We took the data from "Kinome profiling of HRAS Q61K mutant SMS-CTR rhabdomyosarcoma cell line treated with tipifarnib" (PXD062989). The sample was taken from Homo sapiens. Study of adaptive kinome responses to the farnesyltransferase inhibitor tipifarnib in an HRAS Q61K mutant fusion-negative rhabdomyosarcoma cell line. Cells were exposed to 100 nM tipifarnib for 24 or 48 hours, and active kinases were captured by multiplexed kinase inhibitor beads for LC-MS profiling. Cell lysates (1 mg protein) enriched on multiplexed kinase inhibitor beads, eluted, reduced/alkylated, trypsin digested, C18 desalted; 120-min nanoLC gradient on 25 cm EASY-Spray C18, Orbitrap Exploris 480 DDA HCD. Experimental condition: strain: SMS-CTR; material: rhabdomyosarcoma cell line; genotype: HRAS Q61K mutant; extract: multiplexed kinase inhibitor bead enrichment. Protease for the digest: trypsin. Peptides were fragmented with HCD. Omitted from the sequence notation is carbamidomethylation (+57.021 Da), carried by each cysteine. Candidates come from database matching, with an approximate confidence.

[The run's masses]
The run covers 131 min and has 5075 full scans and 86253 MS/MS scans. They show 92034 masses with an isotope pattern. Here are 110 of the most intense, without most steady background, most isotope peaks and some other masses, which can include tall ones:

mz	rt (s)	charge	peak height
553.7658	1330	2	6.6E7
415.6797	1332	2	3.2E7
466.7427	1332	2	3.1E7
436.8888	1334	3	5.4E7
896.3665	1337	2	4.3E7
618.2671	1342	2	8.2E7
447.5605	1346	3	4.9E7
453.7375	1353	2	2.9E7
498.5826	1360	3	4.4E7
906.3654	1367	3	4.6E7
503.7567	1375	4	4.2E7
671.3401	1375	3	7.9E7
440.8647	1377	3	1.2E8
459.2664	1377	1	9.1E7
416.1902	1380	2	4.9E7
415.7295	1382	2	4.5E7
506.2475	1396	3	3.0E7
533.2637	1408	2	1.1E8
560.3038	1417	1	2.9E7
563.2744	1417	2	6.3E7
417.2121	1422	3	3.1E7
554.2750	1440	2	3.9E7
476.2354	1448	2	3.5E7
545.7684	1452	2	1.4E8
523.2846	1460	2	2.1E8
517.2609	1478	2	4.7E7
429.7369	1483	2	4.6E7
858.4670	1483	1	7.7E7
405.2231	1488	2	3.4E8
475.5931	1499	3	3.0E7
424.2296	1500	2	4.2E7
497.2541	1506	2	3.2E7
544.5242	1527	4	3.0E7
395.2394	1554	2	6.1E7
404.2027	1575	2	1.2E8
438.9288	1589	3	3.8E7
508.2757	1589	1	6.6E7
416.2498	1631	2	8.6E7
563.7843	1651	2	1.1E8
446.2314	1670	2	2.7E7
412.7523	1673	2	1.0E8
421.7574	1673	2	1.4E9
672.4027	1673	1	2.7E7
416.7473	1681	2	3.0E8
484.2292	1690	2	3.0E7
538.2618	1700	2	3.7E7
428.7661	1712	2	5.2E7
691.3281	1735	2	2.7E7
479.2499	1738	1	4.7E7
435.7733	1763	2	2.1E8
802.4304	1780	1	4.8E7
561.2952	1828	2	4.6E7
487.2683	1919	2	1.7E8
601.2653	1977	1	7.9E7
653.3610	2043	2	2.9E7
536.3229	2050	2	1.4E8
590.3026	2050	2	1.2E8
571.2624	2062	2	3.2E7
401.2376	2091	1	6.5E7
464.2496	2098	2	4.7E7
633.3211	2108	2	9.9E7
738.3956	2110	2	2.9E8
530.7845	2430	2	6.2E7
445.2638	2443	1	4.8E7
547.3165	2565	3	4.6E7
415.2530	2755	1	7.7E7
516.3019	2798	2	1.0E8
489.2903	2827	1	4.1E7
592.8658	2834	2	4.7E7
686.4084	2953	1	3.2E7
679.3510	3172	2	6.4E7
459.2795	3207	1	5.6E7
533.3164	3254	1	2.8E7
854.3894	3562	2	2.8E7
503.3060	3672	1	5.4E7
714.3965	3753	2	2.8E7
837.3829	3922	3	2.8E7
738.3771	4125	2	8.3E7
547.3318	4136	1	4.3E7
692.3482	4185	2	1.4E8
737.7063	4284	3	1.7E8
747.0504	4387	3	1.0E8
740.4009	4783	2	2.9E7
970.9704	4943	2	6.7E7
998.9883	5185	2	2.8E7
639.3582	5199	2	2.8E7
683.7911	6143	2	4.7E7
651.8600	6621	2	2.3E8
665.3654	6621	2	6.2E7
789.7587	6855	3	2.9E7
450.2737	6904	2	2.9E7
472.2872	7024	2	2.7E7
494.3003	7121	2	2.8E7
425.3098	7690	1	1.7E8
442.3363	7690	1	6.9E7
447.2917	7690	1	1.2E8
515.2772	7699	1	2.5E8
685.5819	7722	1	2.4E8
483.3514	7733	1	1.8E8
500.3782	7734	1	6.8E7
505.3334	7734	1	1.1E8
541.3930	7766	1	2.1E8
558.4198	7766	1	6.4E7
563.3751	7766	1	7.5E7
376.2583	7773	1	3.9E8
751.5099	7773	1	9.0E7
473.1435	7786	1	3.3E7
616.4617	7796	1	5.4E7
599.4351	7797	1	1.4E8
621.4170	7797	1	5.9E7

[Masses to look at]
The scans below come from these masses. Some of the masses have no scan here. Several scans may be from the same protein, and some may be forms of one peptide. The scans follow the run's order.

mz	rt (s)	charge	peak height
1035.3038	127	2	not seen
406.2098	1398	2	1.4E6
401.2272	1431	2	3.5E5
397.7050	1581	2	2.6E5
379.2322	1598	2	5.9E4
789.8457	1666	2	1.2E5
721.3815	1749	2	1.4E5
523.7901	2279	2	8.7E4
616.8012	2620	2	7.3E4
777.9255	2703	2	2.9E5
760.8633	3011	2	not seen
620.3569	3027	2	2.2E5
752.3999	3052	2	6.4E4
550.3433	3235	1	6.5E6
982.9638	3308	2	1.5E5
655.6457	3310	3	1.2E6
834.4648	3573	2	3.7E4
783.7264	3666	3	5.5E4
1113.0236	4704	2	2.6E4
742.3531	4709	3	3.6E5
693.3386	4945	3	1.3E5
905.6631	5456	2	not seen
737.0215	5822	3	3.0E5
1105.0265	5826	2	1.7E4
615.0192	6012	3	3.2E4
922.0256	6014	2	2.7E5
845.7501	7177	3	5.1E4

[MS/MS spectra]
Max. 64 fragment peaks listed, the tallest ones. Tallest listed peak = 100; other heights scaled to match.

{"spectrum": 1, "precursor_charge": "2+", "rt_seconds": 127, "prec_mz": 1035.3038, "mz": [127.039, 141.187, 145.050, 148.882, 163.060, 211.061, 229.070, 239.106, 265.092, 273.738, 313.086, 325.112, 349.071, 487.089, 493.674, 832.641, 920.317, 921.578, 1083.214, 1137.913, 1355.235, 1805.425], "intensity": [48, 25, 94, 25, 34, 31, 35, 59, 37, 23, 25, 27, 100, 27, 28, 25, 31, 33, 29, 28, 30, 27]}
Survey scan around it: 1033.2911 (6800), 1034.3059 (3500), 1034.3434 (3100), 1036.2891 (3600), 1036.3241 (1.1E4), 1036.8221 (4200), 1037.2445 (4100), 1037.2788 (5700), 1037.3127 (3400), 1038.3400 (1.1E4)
Candidates, best first: unknown

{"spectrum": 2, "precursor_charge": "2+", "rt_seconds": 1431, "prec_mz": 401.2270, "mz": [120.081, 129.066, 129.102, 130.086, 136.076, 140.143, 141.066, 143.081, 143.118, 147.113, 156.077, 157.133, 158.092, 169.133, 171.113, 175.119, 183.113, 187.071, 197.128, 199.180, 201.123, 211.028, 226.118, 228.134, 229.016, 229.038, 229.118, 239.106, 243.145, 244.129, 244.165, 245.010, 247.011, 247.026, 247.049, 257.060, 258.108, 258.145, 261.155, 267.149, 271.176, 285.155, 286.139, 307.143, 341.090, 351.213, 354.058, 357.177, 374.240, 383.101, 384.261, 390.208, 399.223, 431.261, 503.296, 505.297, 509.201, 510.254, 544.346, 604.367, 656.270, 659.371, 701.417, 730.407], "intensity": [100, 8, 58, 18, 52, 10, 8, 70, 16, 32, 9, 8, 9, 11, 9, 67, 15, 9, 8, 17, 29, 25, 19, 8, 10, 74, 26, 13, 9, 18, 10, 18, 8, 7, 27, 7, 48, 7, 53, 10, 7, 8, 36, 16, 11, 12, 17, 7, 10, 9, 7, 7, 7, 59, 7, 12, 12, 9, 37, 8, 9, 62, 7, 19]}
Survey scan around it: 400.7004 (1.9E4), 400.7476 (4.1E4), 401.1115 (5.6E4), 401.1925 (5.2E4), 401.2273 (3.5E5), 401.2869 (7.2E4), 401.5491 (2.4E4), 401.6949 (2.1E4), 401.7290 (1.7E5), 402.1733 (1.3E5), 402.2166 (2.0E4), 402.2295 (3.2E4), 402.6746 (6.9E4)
Candidates, best first: {"AADLGLNK": 0.99}
Source protein: Adenosine 5'-monophosphoramidase HINT1 (HINT1, P49773)
Annotation:
| m/z | ion |
|---|---|
| 129.102 | y1-H2O |
| 130.086 | y1-NH3 |
| 143.081 | b2 |
| 147.113 | y1 |
| 243.145 | y2-H2O |
| 244.129 | y2-NH3 |
| 258.108 | b3 |
| 261.155 | y2 |
| 285.155 | int GLN |
| 286.139 | int DLG |
| 357.177 | int ADLG |
| 374.240 | y3 |
| 399.223 | int DLGL |
| 431.261 | y4 |
| 544.346 | y5 |
| 659.371 | y6 |
| 730.407 | y7 |

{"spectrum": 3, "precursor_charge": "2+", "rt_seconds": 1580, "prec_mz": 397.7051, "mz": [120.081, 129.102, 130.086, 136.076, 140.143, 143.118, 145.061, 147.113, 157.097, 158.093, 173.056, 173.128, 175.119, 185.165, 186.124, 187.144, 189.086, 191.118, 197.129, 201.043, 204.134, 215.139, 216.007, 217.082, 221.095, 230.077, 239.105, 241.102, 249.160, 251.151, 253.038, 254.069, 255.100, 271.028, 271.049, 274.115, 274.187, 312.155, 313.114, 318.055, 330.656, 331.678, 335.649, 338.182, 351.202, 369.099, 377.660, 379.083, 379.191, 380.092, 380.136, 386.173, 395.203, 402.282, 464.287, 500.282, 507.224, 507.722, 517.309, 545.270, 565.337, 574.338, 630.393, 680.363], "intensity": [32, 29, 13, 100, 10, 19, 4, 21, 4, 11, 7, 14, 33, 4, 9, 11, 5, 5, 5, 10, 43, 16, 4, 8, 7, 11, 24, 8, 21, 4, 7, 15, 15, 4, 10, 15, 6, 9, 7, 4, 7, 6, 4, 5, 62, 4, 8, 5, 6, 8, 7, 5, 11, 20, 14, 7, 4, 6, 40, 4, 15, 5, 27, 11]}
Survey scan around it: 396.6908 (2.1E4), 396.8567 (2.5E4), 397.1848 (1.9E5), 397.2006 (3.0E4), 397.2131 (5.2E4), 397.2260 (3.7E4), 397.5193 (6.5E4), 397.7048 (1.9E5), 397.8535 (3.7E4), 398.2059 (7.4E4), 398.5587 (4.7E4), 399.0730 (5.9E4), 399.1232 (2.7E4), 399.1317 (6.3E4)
Candidates, best first: {"GGDTIFGK": 0.99}
Source protein: Adenosine 5'-monophosphoramidase HINT1 (HINT1, P49773)
Annotation:
| m/z | ion |
|---|---|
| 120.081 | F immonium |
| 129.102 | y1-H2O |
| 130.086 | y1-NH3 |
| 147.113 | y1 |
| 186.124 | y2-H2O |
| 204.134 | y2 |
| 230.077 | b3 |
| 313.114 | b4-H2O |
| 331.678 | y6-H2O^2 |
| 351.202 | y3 |
| 464.287 | y4 |
| 565.337 | y5 |
| 680.363 | y6 |

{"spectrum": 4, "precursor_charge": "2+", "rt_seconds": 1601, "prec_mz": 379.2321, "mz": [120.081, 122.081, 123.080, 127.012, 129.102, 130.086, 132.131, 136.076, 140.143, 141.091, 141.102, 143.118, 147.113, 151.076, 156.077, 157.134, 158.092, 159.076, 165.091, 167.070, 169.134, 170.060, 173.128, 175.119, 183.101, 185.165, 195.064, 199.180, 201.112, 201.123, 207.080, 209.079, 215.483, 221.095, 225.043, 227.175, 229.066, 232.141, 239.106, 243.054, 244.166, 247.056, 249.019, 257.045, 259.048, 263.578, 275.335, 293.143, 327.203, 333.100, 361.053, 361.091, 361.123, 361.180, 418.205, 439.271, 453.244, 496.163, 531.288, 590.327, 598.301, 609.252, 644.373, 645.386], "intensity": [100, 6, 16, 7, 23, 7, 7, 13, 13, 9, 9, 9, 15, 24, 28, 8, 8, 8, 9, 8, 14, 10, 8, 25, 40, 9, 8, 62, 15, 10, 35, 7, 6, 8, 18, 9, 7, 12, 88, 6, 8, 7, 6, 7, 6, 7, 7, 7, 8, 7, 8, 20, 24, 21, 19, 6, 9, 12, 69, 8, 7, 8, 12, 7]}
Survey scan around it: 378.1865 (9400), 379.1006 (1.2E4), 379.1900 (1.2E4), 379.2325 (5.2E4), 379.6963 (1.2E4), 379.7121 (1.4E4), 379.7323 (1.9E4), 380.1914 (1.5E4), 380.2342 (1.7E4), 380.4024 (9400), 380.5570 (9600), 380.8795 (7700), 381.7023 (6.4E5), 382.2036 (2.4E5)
Candidates, best first: {"LILGEGR": 0.99}
Source protein: Acyl-CoA dehydrogenase family member 11 (ACAD11, Q709F0)
Annotation:
| m/z | ion |
|---|---|
| 158.092 | y1-NH3 |
| 175.119 | y1 |
| 199.180 | a2 |
| 227.175 | b2 |
| 232.141 | y2 |
| 361.180 | y3 |
| 418.205 | y4 |
| 531.288 | y5 |
| 644.373 | y6 |

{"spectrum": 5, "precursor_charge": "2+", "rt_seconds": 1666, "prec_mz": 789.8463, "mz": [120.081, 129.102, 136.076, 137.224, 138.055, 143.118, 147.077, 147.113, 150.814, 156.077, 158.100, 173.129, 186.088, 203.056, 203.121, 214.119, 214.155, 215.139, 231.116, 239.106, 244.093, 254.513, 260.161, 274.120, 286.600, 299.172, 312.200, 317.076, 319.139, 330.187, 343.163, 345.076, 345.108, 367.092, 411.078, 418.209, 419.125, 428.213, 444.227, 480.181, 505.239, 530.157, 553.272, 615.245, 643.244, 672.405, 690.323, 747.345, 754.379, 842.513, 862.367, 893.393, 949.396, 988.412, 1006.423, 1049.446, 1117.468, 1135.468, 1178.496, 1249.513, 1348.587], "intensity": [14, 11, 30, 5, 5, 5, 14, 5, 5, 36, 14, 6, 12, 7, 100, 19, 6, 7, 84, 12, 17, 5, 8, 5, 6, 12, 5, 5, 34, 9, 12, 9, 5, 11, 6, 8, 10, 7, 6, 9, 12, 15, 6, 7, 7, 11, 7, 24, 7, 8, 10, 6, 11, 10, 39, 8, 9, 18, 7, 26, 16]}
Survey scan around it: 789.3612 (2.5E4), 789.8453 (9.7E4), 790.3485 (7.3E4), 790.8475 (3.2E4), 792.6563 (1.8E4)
Candidates, best first: {"MVVNEGSDGGQSVYH": 0.99}
Source protein: Adenosine 5'-monophosphoramidase HINT1 (HINT1, P49773)
Annotation:
| m/z | ion |
|---|---|
| 136.076 | Y immonium |
| 156.077 | y1 |
| 186.088 | int GQ |
| 203.121 | a2 |
| 214.119 | int VN |
| 231.116 | b2 |
| 244.093 | int NE |
| 319.139 | y2 |
| 330.187 | b3 |
| 343.163 | int VNE |
| 418.209 | y3 |
| 444.227 | b4 |
| 505.239 | y4 |
| 690.323 | y6 |
| 747.345 | y7 |
| 862.367 | y8 |
| 949.396 | y9 |
| 988.412 | y10-H2O |
| 1006.423 | y10 |
| 1117.468 | y11-H2O |
| 1135.468 | y11 |
| 1249.513 | y12 |
| 1348.587 | y13 |

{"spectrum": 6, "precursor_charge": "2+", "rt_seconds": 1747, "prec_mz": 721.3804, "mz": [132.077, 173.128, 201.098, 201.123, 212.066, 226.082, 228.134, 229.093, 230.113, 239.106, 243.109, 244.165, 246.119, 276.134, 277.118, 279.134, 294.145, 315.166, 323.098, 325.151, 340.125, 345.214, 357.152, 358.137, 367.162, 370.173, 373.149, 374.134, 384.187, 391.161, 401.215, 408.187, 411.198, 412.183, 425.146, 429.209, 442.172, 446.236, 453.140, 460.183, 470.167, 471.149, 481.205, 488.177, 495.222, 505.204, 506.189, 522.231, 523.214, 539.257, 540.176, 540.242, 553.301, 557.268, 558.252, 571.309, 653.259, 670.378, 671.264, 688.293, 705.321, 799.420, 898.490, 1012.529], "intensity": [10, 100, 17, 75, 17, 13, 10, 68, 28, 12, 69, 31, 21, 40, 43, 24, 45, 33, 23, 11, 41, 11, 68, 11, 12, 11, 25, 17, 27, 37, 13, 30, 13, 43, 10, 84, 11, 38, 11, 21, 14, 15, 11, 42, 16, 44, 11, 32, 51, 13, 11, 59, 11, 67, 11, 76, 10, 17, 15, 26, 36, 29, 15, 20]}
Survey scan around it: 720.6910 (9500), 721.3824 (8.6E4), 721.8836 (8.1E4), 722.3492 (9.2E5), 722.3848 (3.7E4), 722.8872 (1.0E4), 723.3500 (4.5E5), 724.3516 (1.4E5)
Candidates, best first: {"TVTQNVEVPETPK": 0.99}
Source protein: Melanoma-associated antigen D2 (MAGED2, Q9UNF1)
Annotation:
| m/z | ion |
|---|---|
| 173.128 | a2 |
| 201.123 | b2 |
| 244.165 | y2 |
| 345.214 | y3 |
| 553.301 | y5-H2O |
| 571.309 | y5 |
| 670.378 | y6 |
| 799.420 | y7 |
| 898.490 | y8 |
| 1012.529 | y9 |

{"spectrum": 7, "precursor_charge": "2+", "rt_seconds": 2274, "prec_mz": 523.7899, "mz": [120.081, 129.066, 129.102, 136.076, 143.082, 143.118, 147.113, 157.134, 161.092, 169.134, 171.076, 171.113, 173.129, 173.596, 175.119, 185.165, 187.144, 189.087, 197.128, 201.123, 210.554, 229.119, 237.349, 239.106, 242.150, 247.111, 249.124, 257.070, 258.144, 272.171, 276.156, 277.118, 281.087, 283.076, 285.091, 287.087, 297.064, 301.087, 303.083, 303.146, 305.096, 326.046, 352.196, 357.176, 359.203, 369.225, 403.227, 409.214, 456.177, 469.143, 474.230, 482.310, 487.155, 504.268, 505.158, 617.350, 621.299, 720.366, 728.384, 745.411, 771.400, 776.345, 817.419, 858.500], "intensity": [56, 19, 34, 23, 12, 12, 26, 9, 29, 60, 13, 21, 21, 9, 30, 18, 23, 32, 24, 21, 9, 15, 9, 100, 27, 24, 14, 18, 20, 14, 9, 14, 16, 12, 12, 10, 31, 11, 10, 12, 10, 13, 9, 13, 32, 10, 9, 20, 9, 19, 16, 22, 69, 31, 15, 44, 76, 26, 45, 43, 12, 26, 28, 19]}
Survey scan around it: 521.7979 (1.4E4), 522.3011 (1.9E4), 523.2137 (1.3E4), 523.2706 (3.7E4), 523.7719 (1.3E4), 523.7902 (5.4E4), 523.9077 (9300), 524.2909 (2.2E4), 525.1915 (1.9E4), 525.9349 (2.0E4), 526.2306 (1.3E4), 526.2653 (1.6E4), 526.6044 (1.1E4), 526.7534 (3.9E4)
Candidates, best first: {"TSIQIDLEK": 0.99}
Source protein: Inhibitor of nuclear factor kappa-B kinase subunit beta (IKBKB, O14920)
Annotation:
| m/z | ion |
|---|---|
| 129.102 | y1-H2O |
| 147.113 | y1 |
| 161.092 | a2 |
| 171.076 | b2-H2O |
| 189.087 | b2 |
| 258.144 | y2-H2O |
| 276.156 | y2 |
| 357.176 | int QID |
| 504.268 | y4 |
| 617.350 | y5 |
| 728.384 | y6-NH3 |
| 745.411 | y6 |
| 858.500 | y7 |
Likely also present: LDPVFDSPR/2 at m/z 523.27, with y1 175.119, b2 229.119, y2 272.171, y3 359.203, y4 474.230, y5 621.299, y6 720.366, y7 817.419

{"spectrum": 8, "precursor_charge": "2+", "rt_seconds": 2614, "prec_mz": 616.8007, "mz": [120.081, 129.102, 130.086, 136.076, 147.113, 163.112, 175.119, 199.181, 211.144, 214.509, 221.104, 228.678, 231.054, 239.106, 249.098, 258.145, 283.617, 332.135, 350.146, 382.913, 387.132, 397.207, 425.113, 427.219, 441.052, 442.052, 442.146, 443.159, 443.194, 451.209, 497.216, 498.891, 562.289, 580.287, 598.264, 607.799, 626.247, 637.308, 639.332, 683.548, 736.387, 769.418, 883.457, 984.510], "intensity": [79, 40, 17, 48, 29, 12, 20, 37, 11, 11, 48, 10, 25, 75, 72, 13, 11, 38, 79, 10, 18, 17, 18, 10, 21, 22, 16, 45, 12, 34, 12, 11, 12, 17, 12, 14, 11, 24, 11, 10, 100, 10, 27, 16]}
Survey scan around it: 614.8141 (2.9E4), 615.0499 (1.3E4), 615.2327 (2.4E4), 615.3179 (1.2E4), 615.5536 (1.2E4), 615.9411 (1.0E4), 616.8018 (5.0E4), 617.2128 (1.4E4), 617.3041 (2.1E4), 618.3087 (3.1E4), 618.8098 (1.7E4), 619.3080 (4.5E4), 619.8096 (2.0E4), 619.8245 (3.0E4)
Candidates, best first: {"[Gln->pyro-Glu]-QHTFPLESYK": 0.99}
Source protein: 5'-AMP-activated protein kinase subunit gamma-2 (PRKAG2, Q9UGJ0)
Annotation:
| m/z | ion |
|---|---|
| 120.081 | F immonium |
| 129.102 | y1-H2O |
| 130.086 | y1-NH3 |
| 136.076 | Y immonium |
| 147.113 | y1 |
| 211.144 | int PL |
| 221.104 | a2 |
| 249.098 | b2 |
| 332.135 | b3-H2O |
| 350.146 | b3 |
| 397.207 | y3 |
| 427.219 | int PLES |
| 497.216 | b4 |
| 607.799 | precursor-H2O^2 |
| 639.332 | y5 |
| 736.387 | y6 |
| 883.457 | y7 |
| 984.510 | y8 |

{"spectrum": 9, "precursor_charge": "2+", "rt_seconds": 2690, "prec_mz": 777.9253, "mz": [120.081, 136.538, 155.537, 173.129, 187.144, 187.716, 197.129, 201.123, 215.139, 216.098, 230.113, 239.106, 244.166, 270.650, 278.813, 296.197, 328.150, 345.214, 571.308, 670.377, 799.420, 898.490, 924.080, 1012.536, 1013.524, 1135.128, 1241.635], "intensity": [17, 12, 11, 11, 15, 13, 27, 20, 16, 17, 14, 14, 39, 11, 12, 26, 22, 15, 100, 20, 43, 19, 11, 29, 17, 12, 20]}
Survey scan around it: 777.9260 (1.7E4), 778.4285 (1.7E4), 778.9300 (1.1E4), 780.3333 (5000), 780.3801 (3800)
Against scan 6, this peptide measures about 113.09 Da heavier. Shared peaks include scan 6's y2, y3, y5, y6, y7, y8 and y9.
Candidates, best first: {"LTVTQNVEVPETPK": 0.99}
Source protein: Melanoma-associated antigen D2 (MAGED2, Q9UNF1)
Annotation:
| m/z | ion |
|---|---|
| 173.129 | int TV-CO |
| 187.144 | a2 |
| 197.129 | b2-H2O |
| 201.123 | int TV |
| 215.139 | b2 |
| 230.113 | int TQ |
| 244.166 | y2 |
| 296.197 | b3-H2O |
| 328.150 | int PET |
| 345.214 | y3 |
| 571.308 | y5 |
| 670.377 | y6 |
| 799.420 | y7 |
| 898.490 | y8 |
| 1012.536 | y9 |
| 1241.635 | y11 |

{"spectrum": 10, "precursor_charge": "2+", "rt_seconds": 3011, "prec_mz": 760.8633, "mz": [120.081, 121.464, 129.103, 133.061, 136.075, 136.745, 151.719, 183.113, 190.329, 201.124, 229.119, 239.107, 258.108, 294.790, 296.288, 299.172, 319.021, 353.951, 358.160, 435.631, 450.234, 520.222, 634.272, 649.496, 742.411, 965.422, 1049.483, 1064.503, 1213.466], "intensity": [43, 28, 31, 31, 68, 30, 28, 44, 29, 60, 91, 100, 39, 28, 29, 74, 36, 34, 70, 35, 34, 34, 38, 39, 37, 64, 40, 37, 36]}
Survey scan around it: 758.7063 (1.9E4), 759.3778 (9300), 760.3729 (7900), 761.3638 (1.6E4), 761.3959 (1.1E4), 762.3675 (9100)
Candidates, best first: {"VEEVVSLMNEDEK": 0.99}
Source protein: Inhibitor of nuclear factor kappa-B kinase subunit beta (IKBKB, O14920)
Annotation:
| m/z | ion |
|---|---|
| 129.103 | y1-H2O |
| 201.124 | a2 |
| 229.119 | b2 |
| 358.160 | b3 |
| 520.222 | y4 |
| 634.272 | y5 |
| 965.422 | y8 |
| 1064.503 | y9 |

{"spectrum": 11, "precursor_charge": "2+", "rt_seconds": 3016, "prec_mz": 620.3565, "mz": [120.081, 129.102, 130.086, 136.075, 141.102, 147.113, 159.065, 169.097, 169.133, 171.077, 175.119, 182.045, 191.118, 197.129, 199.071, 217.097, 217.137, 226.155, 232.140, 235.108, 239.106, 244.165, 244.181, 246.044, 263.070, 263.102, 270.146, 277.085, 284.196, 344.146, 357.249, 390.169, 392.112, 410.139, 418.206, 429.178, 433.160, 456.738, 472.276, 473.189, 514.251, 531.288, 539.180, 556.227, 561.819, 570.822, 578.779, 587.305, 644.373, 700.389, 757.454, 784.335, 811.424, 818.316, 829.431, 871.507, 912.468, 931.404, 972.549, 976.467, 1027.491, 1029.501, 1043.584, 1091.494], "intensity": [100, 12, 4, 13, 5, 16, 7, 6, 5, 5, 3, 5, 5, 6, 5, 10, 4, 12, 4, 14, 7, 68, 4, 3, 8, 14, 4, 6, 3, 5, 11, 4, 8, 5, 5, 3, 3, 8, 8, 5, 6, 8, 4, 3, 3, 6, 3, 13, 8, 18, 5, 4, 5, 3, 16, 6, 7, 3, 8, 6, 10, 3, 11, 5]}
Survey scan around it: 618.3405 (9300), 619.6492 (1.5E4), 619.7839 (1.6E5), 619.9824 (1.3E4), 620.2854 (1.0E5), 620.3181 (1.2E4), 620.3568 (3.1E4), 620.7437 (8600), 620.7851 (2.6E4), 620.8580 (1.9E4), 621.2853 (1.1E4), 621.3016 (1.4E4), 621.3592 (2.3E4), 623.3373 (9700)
Against scan 4, this peptide measures about 482.25 Da heavier. Recurring here: scan 4's y1, y2, y4, y5 and y6.
Candidates, best first: {"VPATNLILGEGR": 0.90}
Source protein: Acyl-CoA dehydrogenase family member 11 (ACAD11, Q709F0)
Annotation:
| m/z | ion |
|---|---|
| 169.133 | a2 |
| 175.119 | y1 |
| 197.129 | b2 |
| 232.140 | y2 |
| 418.206 | y4 |
| 531.288 | y5 |
| 561.819 | y11-H2O^2 |
| 570.822 | y11^2 |
| 644.373 | y6 |
| 757.454 | y7 |
| 871.507 | y8 |
| 972.549 | y9 |
| 1043.584 | y10 |
Likely also present: FDM[Oxidation]ELDDLPK/2 at m/z 619.78, with y1 147.113, y2 244.165, b2 263.102, y3 357.249, b3 410.139, y4 472.276, b4 539.180, y5 587.305, y6 700.389, y7 829.431, y8 976.467, y9 1091.494

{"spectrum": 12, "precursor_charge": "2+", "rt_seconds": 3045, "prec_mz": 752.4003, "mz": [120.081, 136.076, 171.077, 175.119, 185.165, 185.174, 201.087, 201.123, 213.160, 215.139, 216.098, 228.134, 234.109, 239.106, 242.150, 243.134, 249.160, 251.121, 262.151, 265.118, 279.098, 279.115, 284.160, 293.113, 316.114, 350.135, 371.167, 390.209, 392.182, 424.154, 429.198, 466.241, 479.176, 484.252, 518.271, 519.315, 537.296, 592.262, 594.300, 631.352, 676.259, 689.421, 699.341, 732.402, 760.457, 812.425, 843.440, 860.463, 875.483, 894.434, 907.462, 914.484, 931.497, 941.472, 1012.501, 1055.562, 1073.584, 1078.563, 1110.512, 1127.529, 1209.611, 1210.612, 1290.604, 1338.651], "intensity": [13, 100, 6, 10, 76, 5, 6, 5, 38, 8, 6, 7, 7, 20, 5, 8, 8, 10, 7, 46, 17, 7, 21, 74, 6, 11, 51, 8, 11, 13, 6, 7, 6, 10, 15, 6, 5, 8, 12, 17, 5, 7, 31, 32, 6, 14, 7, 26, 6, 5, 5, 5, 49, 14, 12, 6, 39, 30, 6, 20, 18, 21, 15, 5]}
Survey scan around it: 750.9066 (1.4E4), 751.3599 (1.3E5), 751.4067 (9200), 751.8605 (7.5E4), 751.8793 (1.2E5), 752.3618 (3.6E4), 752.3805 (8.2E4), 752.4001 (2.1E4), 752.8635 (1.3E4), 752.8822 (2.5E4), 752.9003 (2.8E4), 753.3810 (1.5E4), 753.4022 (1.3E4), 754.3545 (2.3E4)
Candidates, best first: {"STLEPTDAGILGTTK": 0.85}
Source protein: Melanoma-associated antigen D2 (MAGED2, Q9UNF1)
Annotation:
| m/z | ion |
|---|---|
| 171.077 | b2-H2O |
| 284.160 | b3-H2O |
| 519.315 | y5 |
| 537.296 | y11^2 |
| 689.421 | y7 |
| 760.457 | y8 |
| 875.483 | y9 |
| 1073.584 | y11 |

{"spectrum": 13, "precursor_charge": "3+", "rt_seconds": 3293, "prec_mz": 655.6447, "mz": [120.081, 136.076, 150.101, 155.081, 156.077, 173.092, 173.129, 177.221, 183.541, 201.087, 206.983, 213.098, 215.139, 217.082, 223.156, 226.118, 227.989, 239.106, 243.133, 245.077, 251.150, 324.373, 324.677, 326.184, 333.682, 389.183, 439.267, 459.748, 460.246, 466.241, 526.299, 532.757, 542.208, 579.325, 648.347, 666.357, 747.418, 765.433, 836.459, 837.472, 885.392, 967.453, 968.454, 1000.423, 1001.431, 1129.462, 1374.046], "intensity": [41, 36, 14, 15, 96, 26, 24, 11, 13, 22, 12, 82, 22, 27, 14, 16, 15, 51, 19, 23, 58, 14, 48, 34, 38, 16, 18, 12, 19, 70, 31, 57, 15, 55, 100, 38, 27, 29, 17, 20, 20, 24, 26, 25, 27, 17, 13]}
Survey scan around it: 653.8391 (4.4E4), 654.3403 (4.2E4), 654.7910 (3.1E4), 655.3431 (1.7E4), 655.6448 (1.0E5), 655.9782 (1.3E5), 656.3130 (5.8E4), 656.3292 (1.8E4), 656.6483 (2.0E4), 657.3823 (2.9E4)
Candidates, best first: {"HISQISVAEDDDESLLGH": 0.99}
Source protein: Adenosine 5'-monophosphoramidase HINT1 (HINT1, P49773)
Annotation:
| m/z | ion |
|---|---|
| 156.077 | y1 |
| 173.092 | int AE-CO |
| 201.087 | int AE |
| 213.098 | y2 |
| 217.082 | int ES |
| 223.156 | a2 |
| 245.077 | int ED |
| 251.150 | b2 |
| 324.677 | b6-H2O^2 |
| 326.184 | y3 |
| 333.682 | b6^2 |
| 439.267 | y4 |
| 466.241 | b4 |
| 526.299 | y5 |
| 579.325 | b5 |
| 648.347 | b6-H2O |
| 666.357 | b6 |
| 747.418 | b7-H2O |
| 836.459 | b8 |
| 885.392 | y8 |
| 1000.423 | y9 |
| 1001.431 | y9+i |
| 1129.462 | y10 |

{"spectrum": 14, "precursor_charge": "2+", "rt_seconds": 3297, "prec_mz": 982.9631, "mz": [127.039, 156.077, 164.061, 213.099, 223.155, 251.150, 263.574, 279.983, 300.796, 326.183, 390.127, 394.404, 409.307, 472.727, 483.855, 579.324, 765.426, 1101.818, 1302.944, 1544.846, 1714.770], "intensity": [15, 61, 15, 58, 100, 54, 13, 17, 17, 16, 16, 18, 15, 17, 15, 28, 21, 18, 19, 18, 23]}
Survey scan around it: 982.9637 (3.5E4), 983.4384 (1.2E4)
Same neutral mass as scan 13, in a different charge state and at about the same time. Shared peaks include scan 13's b2, b5, y1, y2 and y3.
Candidates, best first: {"HISQISVAEDDDESLLGH": 0.90}
Source protein: Adenosine 5'-monophosphoramidase HINT1 (HINT1, P49773)
Annotation:
| m/z | ion |
|---|---|
| 156.077 | y1 |
| 213.099 | y2 |
| 223.155 | a2 |
| 251.150 | b2 |
| 326.183 | y3 |
| 579.324 | b5 |
| 765.426 | b7 |
| 1714.770 | y16 |

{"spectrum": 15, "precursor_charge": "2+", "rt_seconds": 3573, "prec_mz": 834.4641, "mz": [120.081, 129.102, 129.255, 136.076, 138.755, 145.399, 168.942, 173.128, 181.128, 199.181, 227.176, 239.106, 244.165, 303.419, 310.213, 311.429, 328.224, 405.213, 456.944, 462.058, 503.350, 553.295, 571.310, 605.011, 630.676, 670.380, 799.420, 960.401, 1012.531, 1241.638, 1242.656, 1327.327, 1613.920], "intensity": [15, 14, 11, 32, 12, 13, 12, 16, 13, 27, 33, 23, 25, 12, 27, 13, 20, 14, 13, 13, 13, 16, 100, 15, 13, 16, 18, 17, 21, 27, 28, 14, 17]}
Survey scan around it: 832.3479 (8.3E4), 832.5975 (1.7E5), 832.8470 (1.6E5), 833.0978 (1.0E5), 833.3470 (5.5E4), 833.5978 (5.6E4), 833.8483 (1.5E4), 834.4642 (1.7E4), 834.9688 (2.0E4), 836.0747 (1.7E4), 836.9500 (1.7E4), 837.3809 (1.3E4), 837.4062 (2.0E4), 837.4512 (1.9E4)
Against scan 9, the neutral mass is about 113.08 Da heavier. Shared peaks include that scan's y2, y5, y6, y7, y9 and y11. Moved by the same mass: that scan's b2 to 328.224 (b3 here).
Candidates, best first: {"LLTVTQNVEVPETPK": 0.99}
Source protein: Melanoma-associated antigen D2 (MAGED2, Q9UNF1)
Annotation:
| m/z | ion |
|---|---|
| 129.102 | y1-H2O |
| 199.181 | a2 |
| 227.176 | b2 |
| 244.165 | y2 |
| 310.213 | b3-H2O |
| 328.224 | b3 |
| 553.295 | y5-H2O |
| 571.310 | y5 |
| 670.380 | y6 |
| 799.420 | y7 |
| 1012.531 | y9 |
| 1241.638 | y11 |

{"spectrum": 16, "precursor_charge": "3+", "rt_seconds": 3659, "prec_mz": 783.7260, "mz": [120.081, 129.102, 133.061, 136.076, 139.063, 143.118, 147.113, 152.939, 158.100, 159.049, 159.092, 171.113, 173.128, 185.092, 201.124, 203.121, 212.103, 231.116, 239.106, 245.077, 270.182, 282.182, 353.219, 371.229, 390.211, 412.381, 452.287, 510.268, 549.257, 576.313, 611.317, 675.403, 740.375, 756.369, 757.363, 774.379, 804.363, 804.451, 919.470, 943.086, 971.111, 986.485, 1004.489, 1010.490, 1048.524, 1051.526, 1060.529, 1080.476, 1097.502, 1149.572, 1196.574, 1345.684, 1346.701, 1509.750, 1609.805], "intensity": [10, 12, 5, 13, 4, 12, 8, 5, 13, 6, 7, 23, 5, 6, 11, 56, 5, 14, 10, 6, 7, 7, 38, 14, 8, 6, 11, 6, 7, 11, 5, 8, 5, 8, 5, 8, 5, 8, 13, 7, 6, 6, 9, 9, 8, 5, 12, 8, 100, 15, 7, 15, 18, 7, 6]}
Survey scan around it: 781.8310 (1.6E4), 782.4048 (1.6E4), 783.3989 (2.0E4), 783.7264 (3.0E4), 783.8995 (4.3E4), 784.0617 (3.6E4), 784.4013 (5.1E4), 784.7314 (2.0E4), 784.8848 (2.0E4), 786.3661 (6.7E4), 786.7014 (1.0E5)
Candidates, best first: {"MVTGTIHTYPVTEDESLQSLK": 0.90}
Source protein: Inhibitor of nuclear factor kappa-B kinase subunit beta (IKBKB, O14920)
Annotation:
| m/z | ion |
|---|---|
| 129.102 | y1-H2O |
| 136.076 | Y immonium |
| 147.113 | y1 |
| 203.121 | a2 |
| 231.116 | b2 |
| 675.403 | y6 |
| 740.375 | b7 |
| 804.451 | y7 |
| 919.470 | y8 |
| 986.485 | b9-H2O |
| 1004.489 | b9 |
| 1048.524 | y9 |
| 1051.526 | y19-NH3^2 |
| 1149.572 | y10 |
| 1345.684 | y12 |
| 1609.805 | y14 |

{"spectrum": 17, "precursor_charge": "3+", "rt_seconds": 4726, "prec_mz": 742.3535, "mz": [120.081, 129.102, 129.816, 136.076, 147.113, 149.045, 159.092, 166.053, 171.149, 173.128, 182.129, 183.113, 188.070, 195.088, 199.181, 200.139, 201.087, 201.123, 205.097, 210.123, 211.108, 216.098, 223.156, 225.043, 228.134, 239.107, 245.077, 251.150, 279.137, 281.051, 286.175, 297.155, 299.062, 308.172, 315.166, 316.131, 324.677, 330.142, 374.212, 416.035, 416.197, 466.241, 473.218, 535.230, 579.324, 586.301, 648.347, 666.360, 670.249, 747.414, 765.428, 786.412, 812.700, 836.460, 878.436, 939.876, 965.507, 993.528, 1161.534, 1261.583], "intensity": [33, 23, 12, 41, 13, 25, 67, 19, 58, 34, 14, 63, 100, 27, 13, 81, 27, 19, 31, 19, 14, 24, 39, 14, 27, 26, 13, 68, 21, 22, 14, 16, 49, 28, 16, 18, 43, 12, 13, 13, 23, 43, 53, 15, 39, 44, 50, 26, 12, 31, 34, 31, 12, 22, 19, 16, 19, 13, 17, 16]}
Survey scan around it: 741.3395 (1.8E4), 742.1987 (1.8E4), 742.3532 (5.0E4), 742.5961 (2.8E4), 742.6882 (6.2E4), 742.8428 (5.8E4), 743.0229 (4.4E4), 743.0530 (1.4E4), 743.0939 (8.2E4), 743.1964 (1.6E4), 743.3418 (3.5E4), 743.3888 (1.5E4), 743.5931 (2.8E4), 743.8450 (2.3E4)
Compared with scan 13, the neutral mass is about 260.13 Da heavier. Recurring here: that scan's b2, b4, b5, b6 and b8. Shifted by that mass: that scan's y1 to 416.197 (y3 here), y2 to 473.218 (y4 here), y3 to 586.301 (y5 here), y5 to 786.412 (y7 here).
Candidates, best first: {"HISQISVAEDDDESLLGHLM[Oxidation]": 0.99}
Source protein: Adenosine 5'-monophosphoramidase HINT1 (HINT1, P49773)
Annotation:
| m/z | ion |
|---|---|
| 166.053 | y1 |
| 223.156 | a2 |
| 251.150 | b2 |
| 279.137 | y2 |
| 308.172 | int LGH |
| 324.677 | b6-H2O^2 |
| 374.212 | b7-H2O^2 |
| 416.197 | y3 |
| 466.241 | b4 |
| 473.218 | y4 |
| 579.324 | b5 |
| 586.301 | y5 |
| 648.347 | b6-H2O |
| 666.360 | b6 |
| 747.414 | b7-H2O |
| 765.428 | b7 |
| 786.412 | y7 |
| 836.460 | b8 |
| 965.507 | b9 |

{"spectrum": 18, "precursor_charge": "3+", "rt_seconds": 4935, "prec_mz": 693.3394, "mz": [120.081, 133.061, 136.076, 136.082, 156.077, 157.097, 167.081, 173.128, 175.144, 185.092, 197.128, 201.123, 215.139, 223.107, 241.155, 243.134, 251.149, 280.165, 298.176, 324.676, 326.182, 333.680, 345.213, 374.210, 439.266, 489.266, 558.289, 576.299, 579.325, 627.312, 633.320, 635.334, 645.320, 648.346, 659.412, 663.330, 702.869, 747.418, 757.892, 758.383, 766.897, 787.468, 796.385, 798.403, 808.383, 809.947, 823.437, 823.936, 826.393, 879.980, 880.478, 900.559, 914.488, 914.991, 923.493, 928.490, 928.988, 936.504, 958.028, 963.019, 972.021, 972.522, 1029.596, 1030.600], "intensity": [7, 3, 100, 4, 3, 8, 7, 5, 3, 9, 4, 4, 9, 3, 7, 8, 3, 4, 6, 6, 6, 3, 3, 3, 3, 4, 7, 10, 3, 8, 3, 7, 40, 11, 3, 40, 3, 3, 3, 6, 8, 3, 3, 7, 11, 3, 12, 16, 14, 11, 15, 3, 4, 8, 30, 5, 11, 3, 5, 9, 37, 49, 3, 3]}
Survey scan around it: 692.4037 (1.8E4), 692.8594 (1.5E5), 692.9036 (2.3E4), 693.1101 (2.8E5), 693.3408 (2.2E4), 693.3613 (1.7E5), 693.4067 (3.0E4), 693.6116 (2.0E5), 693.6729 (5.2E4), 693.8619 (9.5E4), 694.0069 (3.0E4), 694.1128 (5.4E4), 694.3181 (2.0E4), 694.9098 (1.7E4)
Against scan 13, this peptide measures about 113.08 Da heavier. Recurring here: that scan's b2, b5 and b6^2. Shifted by that mass: scan 13's y2 to 326.182 (y3 here), y3 to 439.266 (y4 here).
Candidates, best first: {"HISQISVAEDDDESLLGHL": 0.60}
Source protein: Adenosine 5'-monophosphoramidase HINT1 (HINT1, P49773), if the peptide is right
Annotation:
| m/z | ion |
|---|---|
| 251.149 | b2 |
| 324.676 | b6-H2O^2 |
| 326.182 | y3 |
| 333.680 | b6^2 |
| 374.210 | b7-H2O^2 |
| 439.266 | y4 |
| 579.325 | b5 |
| 648.346 | b6-H2O |
| 747.418 | b7-H2O |

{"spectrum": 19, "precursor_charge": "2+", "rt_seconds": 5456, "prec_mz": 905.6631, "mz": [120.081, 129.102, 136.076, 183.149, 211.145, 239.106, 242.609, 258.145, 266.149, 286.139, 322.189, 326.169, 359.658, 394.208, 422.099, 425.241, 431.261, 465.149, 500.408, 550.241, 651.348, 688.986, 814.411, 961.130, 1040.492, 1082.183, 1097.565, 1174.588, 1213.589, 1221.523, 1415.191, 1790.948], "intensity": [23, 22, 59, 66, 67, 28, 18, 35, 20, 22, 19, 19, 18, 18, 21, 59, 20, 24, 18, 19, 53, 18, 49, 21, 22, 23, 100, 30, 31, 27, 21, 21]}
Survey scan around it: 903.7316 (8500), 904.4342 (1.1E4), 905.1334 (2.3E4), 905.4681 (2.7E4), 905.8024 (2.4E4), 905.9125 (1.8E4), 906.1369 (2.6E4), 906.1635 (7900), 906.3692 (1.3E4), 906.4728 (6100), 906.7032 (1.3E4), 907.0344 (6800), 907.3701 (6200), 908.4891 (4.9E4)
Candidates, best first: none found

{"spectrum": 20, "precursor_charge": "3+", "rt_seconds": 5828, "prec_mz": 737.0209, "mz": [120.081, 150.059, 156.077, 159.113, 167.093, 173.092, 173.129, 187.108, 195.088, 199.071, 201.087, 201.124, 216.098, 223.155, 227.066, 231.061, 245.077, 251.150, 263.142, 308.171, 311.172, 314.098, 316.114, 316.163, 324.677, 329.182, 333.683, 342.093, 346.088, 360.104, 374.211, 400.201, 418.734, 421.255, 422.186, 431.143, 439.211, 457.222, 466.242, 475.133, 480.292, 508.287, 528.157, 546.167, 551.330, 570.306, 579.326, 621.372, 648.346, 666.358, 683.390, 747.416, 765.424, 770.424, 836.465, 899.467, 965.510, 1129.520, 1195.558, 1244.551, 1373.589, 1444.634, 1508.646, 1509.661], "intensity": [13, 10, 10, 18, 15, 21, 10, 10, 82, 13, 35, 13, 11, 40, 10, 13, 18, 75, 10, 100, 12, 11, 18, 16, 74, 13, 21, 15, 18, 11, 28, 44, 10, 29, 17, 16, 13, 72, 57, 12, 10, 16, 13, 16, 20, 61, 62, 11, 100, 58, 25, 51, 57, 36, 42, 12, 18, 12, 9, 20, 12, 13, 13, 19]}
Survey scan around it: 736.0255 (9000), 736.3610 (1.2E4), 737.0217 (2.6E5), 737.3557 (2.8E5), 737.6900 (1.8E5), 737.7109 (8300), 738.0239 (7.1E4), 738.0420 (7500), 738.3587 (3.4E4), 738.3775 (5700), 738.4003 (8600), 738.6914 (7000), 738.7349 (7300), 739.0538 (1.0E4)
Against scan 17, the neutral mass is about 16.00 Da lighter. The peaks in common include that scan's b2, b4, b5, b6, b7, b8 and b9. Shifted by that mass: that scan's y1 to 150.059, y2 to 263.142, y3 to 400.201, y4 to 457.222, y5 to 570.306.
Candidates, best first: {"HISQISVAEDDDESLLGHLM": 0.99}
Source protein: Adenosine 5'-monophosphoramidase HINT1 (HINT1, P49773)
Annotation:
| m/z | ion |
|---|---|
| 150.059 | y1 |
| 159.113 | int SV-CO |
| 167.093 | int GH-CO |
| 173.092 | int AE-CO |
| 173.129 | int IS-CO |
| 187.108 | int SV |
| 195.088 | int GH |
| 201.087 | int AE |
| 201.124 | int IS |
| 216.098 | int SQ |
| 223.155 | a2 |
| 227.066 | int ED-H2O |
| 231.061 | int DD |
| 245.077 | int ED |
| 251.150 | b2 |
| 263.142 | y2 |
| 308.171 | int LGH |
| 311.172 | int ISQ-H2O |
| 316.114 | int AED |
| 324.677 | b6-H2O^2 |
| 329.182 | int ISQ |
| 333.683 | b6^2 |
| 342.093 | int EDD-H2O |
| 346.088 | int DDD |
| 360.104 | int EDD |
| 374.211 | b7-H2O^2 |
| 400.201 | y3 |
| 418.734 | b8^2 |
| 421.255 | int LLGH |
| 431.143 | int AEDD |
| 439.211 | y4-H2O |
| 457.222 | y4 |
| 466.242 | b4 |
| 475.133 | int EDDD |
| 551.330 | a5 |
| 570.306 | y5 |
| 579.326 | b5 |
| 648.346 | b6-H2O |
| 666.358 | b6 |
| 683.390 | y6 |
| 747.416 | b7-H2O |
| 765.424 | b7 |
| 770.424 | y7 |
| 836.465 | b8 |
| 899.467 | y8 |
| 965.510 | b9 |
| 1129.520 | y10 |
| 1195.558 | b11 |
| 1244.551 | y11 |
| 1373.589 | y12 |
| 1444.634 | y13 |
| 1508.646 | b14-H2O |
| 1509.661 | b14-H2O+i |

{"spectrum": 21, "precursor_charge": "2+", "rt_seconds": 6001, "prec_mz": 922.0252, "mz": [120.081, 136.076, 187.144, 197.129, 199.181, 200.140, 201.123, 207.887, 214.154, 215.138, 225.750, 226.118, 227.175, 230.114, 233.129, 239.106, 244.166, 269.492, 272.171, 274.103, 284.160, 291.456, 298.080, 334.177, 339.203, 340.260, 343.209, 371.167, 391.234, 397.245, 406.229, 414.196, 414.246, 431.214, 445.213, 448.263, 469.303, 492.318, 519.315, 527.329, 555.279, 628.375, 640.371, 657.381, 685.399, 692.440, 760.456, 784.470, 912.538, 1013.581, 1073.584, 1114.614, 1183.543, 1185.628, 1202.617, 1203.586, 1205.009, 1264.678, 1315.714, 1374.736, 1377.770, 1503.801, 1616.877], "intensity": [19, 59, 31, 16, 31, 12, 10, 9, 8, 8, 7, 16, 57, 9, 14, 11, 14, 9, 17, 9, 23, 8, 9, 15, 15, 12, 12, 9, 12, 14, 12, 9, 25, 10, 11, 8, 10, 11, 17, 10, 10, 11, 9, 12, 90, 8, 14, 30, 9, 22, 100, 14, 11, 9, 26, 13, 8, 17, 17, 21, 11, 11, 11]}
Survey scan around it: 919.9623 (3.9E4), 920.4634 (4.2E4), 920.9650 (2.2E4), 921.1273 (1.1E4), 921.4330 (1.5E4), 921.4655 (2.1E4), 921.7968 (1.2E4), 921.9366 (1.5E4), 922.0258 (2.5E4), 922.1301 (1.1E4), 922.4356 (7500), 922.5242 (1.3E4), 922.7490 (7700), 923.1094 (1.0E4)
Compared with scan 12, the neutral mass is about 339.25 Da heavier. Recurring here: scan 12's y5, y8 and y11.
Candidates, best first: {"ILLSTLEPTDAGILGTTK": 0.90}
Source protein: Melanoma-associated antigen D2 (MAGED2, Q9UNF1)
Annotation:
| m/z | ion |
|---|---|
| 199.181 | a2 |
| 227.175 | b2 |
| 340.260 | b3 |
| 406.229 | y4 |
| 431.214 | int STLE |
| 519.315 | y5 |
| 555.279 | int PTDAGI |
| 760.456 | y8 |
| 1073.584 | y11 |
| 1202.617 | y12 |
| 1315.714 | y13 |
| 1503.801 | y15 |
| 1616.877 | y16 |

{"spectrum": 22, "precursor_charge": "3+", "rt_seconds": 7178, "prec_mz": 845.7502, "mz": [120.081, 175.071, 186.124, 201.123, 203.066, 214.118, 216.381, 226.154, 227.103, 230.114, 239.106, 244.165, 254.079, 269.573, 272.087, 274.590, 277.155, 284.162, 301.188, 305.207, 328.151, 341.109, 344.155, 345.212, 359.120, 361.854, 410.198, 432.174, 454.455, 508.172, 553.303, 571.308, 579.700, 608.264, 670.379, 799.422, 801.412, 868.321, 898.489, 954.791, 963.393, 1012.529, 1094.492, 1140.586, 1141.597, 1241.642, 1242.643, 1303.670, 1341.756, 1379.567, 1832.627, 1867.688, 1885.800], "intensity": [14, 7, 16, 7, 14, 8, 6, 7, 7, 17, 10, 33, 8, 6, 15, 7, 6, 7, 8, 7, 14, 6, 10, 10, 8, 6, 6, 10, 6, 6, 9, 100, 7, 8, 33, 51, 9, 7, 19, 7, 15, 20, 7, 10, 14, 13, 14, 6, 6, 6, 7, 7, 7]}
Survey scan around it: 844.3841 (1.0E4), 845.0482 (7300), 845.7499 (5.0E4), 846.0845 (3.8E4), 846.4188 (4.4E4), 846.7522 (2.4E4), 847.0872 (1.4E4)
Relative to scan 15, the neutral mass is about 867.32 Da heavier. Shared peaks include that scan's y2, y5, y6, y7, y9 and y11. Shifted by that mass: that scan's b2 to 1094.492 (b10 here).
Candidates, best first: {"DSSSMMQTLLTVTQNVEVPETPK": 0.99}
Source protein: Melanoma-associated antigen D2 (MAGED2, Q9UNF1)
Annotation:
| m/z | ion |
|---|---|
| 175.071 | a2 |
| 186.124 | int NV-CO |
| 201.123 | int TV |
| 203.066 | b2 |
| 214.118 | int NV |
| 226.154 | y2-H2O |
| 227.103 | int PE |
| 230.114 | int QT |
| 244.165 | y2 |
| 272.087 | b3-H2O |
| 277.155 | y5-H2O^2 |
| 328.151 | int PET |
| 344.155 | int TQN |
| 345.212 | y3 |
| 359.120 | b4-H2O |
| 508.172 | b5 |
| 553.303 | y5-H2O |
| 571.308 | y5 |
| 670.379 | y6 |
| 799.422 | y7 |
| 868.321 | b8 |
| 898.489 | y8 |
| 963.393 | b9-H2O |
| 1012.529 | y9 |
| 1094.492 | b10 |
| 1140.586 | y10 |
| 1141.597 | y10+i |
| 1241.642 | y11 |
| 1242.643 | y11+i |

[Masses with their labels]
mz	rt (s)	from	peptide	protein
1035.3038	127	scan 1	unlabelled	-
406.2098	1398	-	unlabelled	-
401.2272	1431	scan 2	AADLGLNK	HINT1
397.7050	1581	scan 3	GGDTIFGK	HINT1
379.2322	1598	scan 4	LILGEGR	ACAD11
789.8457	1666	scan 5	MVVNEGSDGGQSVYH	HINT1
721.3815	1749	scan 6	TVTQNVEVPETPK	MAGED2
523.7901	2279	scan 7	TSIQIDLEK	IKBKB
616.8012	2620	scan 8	[Gln->pyro-Glu]-QHTFPLESYK	PRKAG2
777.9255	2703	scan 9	LTVTQNVEVPETPK	MAGED2
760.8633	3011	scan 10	VEEVVSLMNEDEK	IKBKB
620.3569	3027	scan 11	VPATNLILGEGR	ACAD11
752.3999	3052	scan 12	STLEPTDAGILGTTK	MAGED2
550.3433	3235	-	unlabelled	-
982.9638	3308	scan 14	HISQISVAEDDDESLLGH	HINT1
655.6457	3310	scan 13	HISQISVAEDDDESLLGH	HINT1
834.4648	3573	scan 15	LLTVTQNVEVPETPK	MAGED2
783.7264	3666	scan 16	MVTGTIHTYPVTEDESLQSLK	IKBKB
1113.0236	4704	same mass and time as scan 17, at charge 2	HISQISVAEDDDESLLGHLM[Oxidation]	HINT1
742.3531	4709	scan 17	HISQISVAEDDDESLLGHLM[Oxidation]	HINT1
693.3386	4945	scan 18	HISQISVAEDDDESLLGHL (uncertain)	HINT1, if the peptide is right
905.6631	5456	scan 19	unlabelled	-
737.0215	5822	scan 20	HISQISVAEDDDESLLGHLM	HINT1
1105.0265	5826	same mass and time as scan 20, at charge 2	HISQISVAEDDDESLLGHLM	HINT1
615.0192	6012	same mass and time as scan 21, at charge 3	ILLSTLEPTDAGILGTTK	MAGED2
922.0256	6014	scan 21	ILLSTLEPTDAGILGTTK	MAGED2
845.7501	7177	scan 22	DSSSMMQTLLTVTQNVEVPETPK	MAGED2

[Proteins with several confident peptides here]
- Scans 2, 3, 5, 13, 14, 17 and 20: 5 peptides of Adenosine 5'-monophosphoramidase HINT1 (HINT1, P49773). These scans cover residues 14-21, 59-78, 85-92 and 96-110 of its 126 residues. Scan 18 may belong here too.
- Scans 4 and 11: 2 peptides of Acyl-CoA dehydrogenase family member 11 (ACAD11, Q709F0). These scans cover residues 608-619 of its 780 residues.
- Scans 6, 9, 12, 15, 21 and 22: 6 peptides of Melanoma-associated antigen D2 (MAGED2, Q9UNF1). These scans cover residues 22-44 and 347-364 of its 606 residues.
- Scans 7, 10 and 16: 3 peptides of Inhibitor of nuclear factor kappa-B kinase subunit beta (IKBKB, O14920). These scans cover residues 317-337, 488-496 and 629-641 of its 756 residues.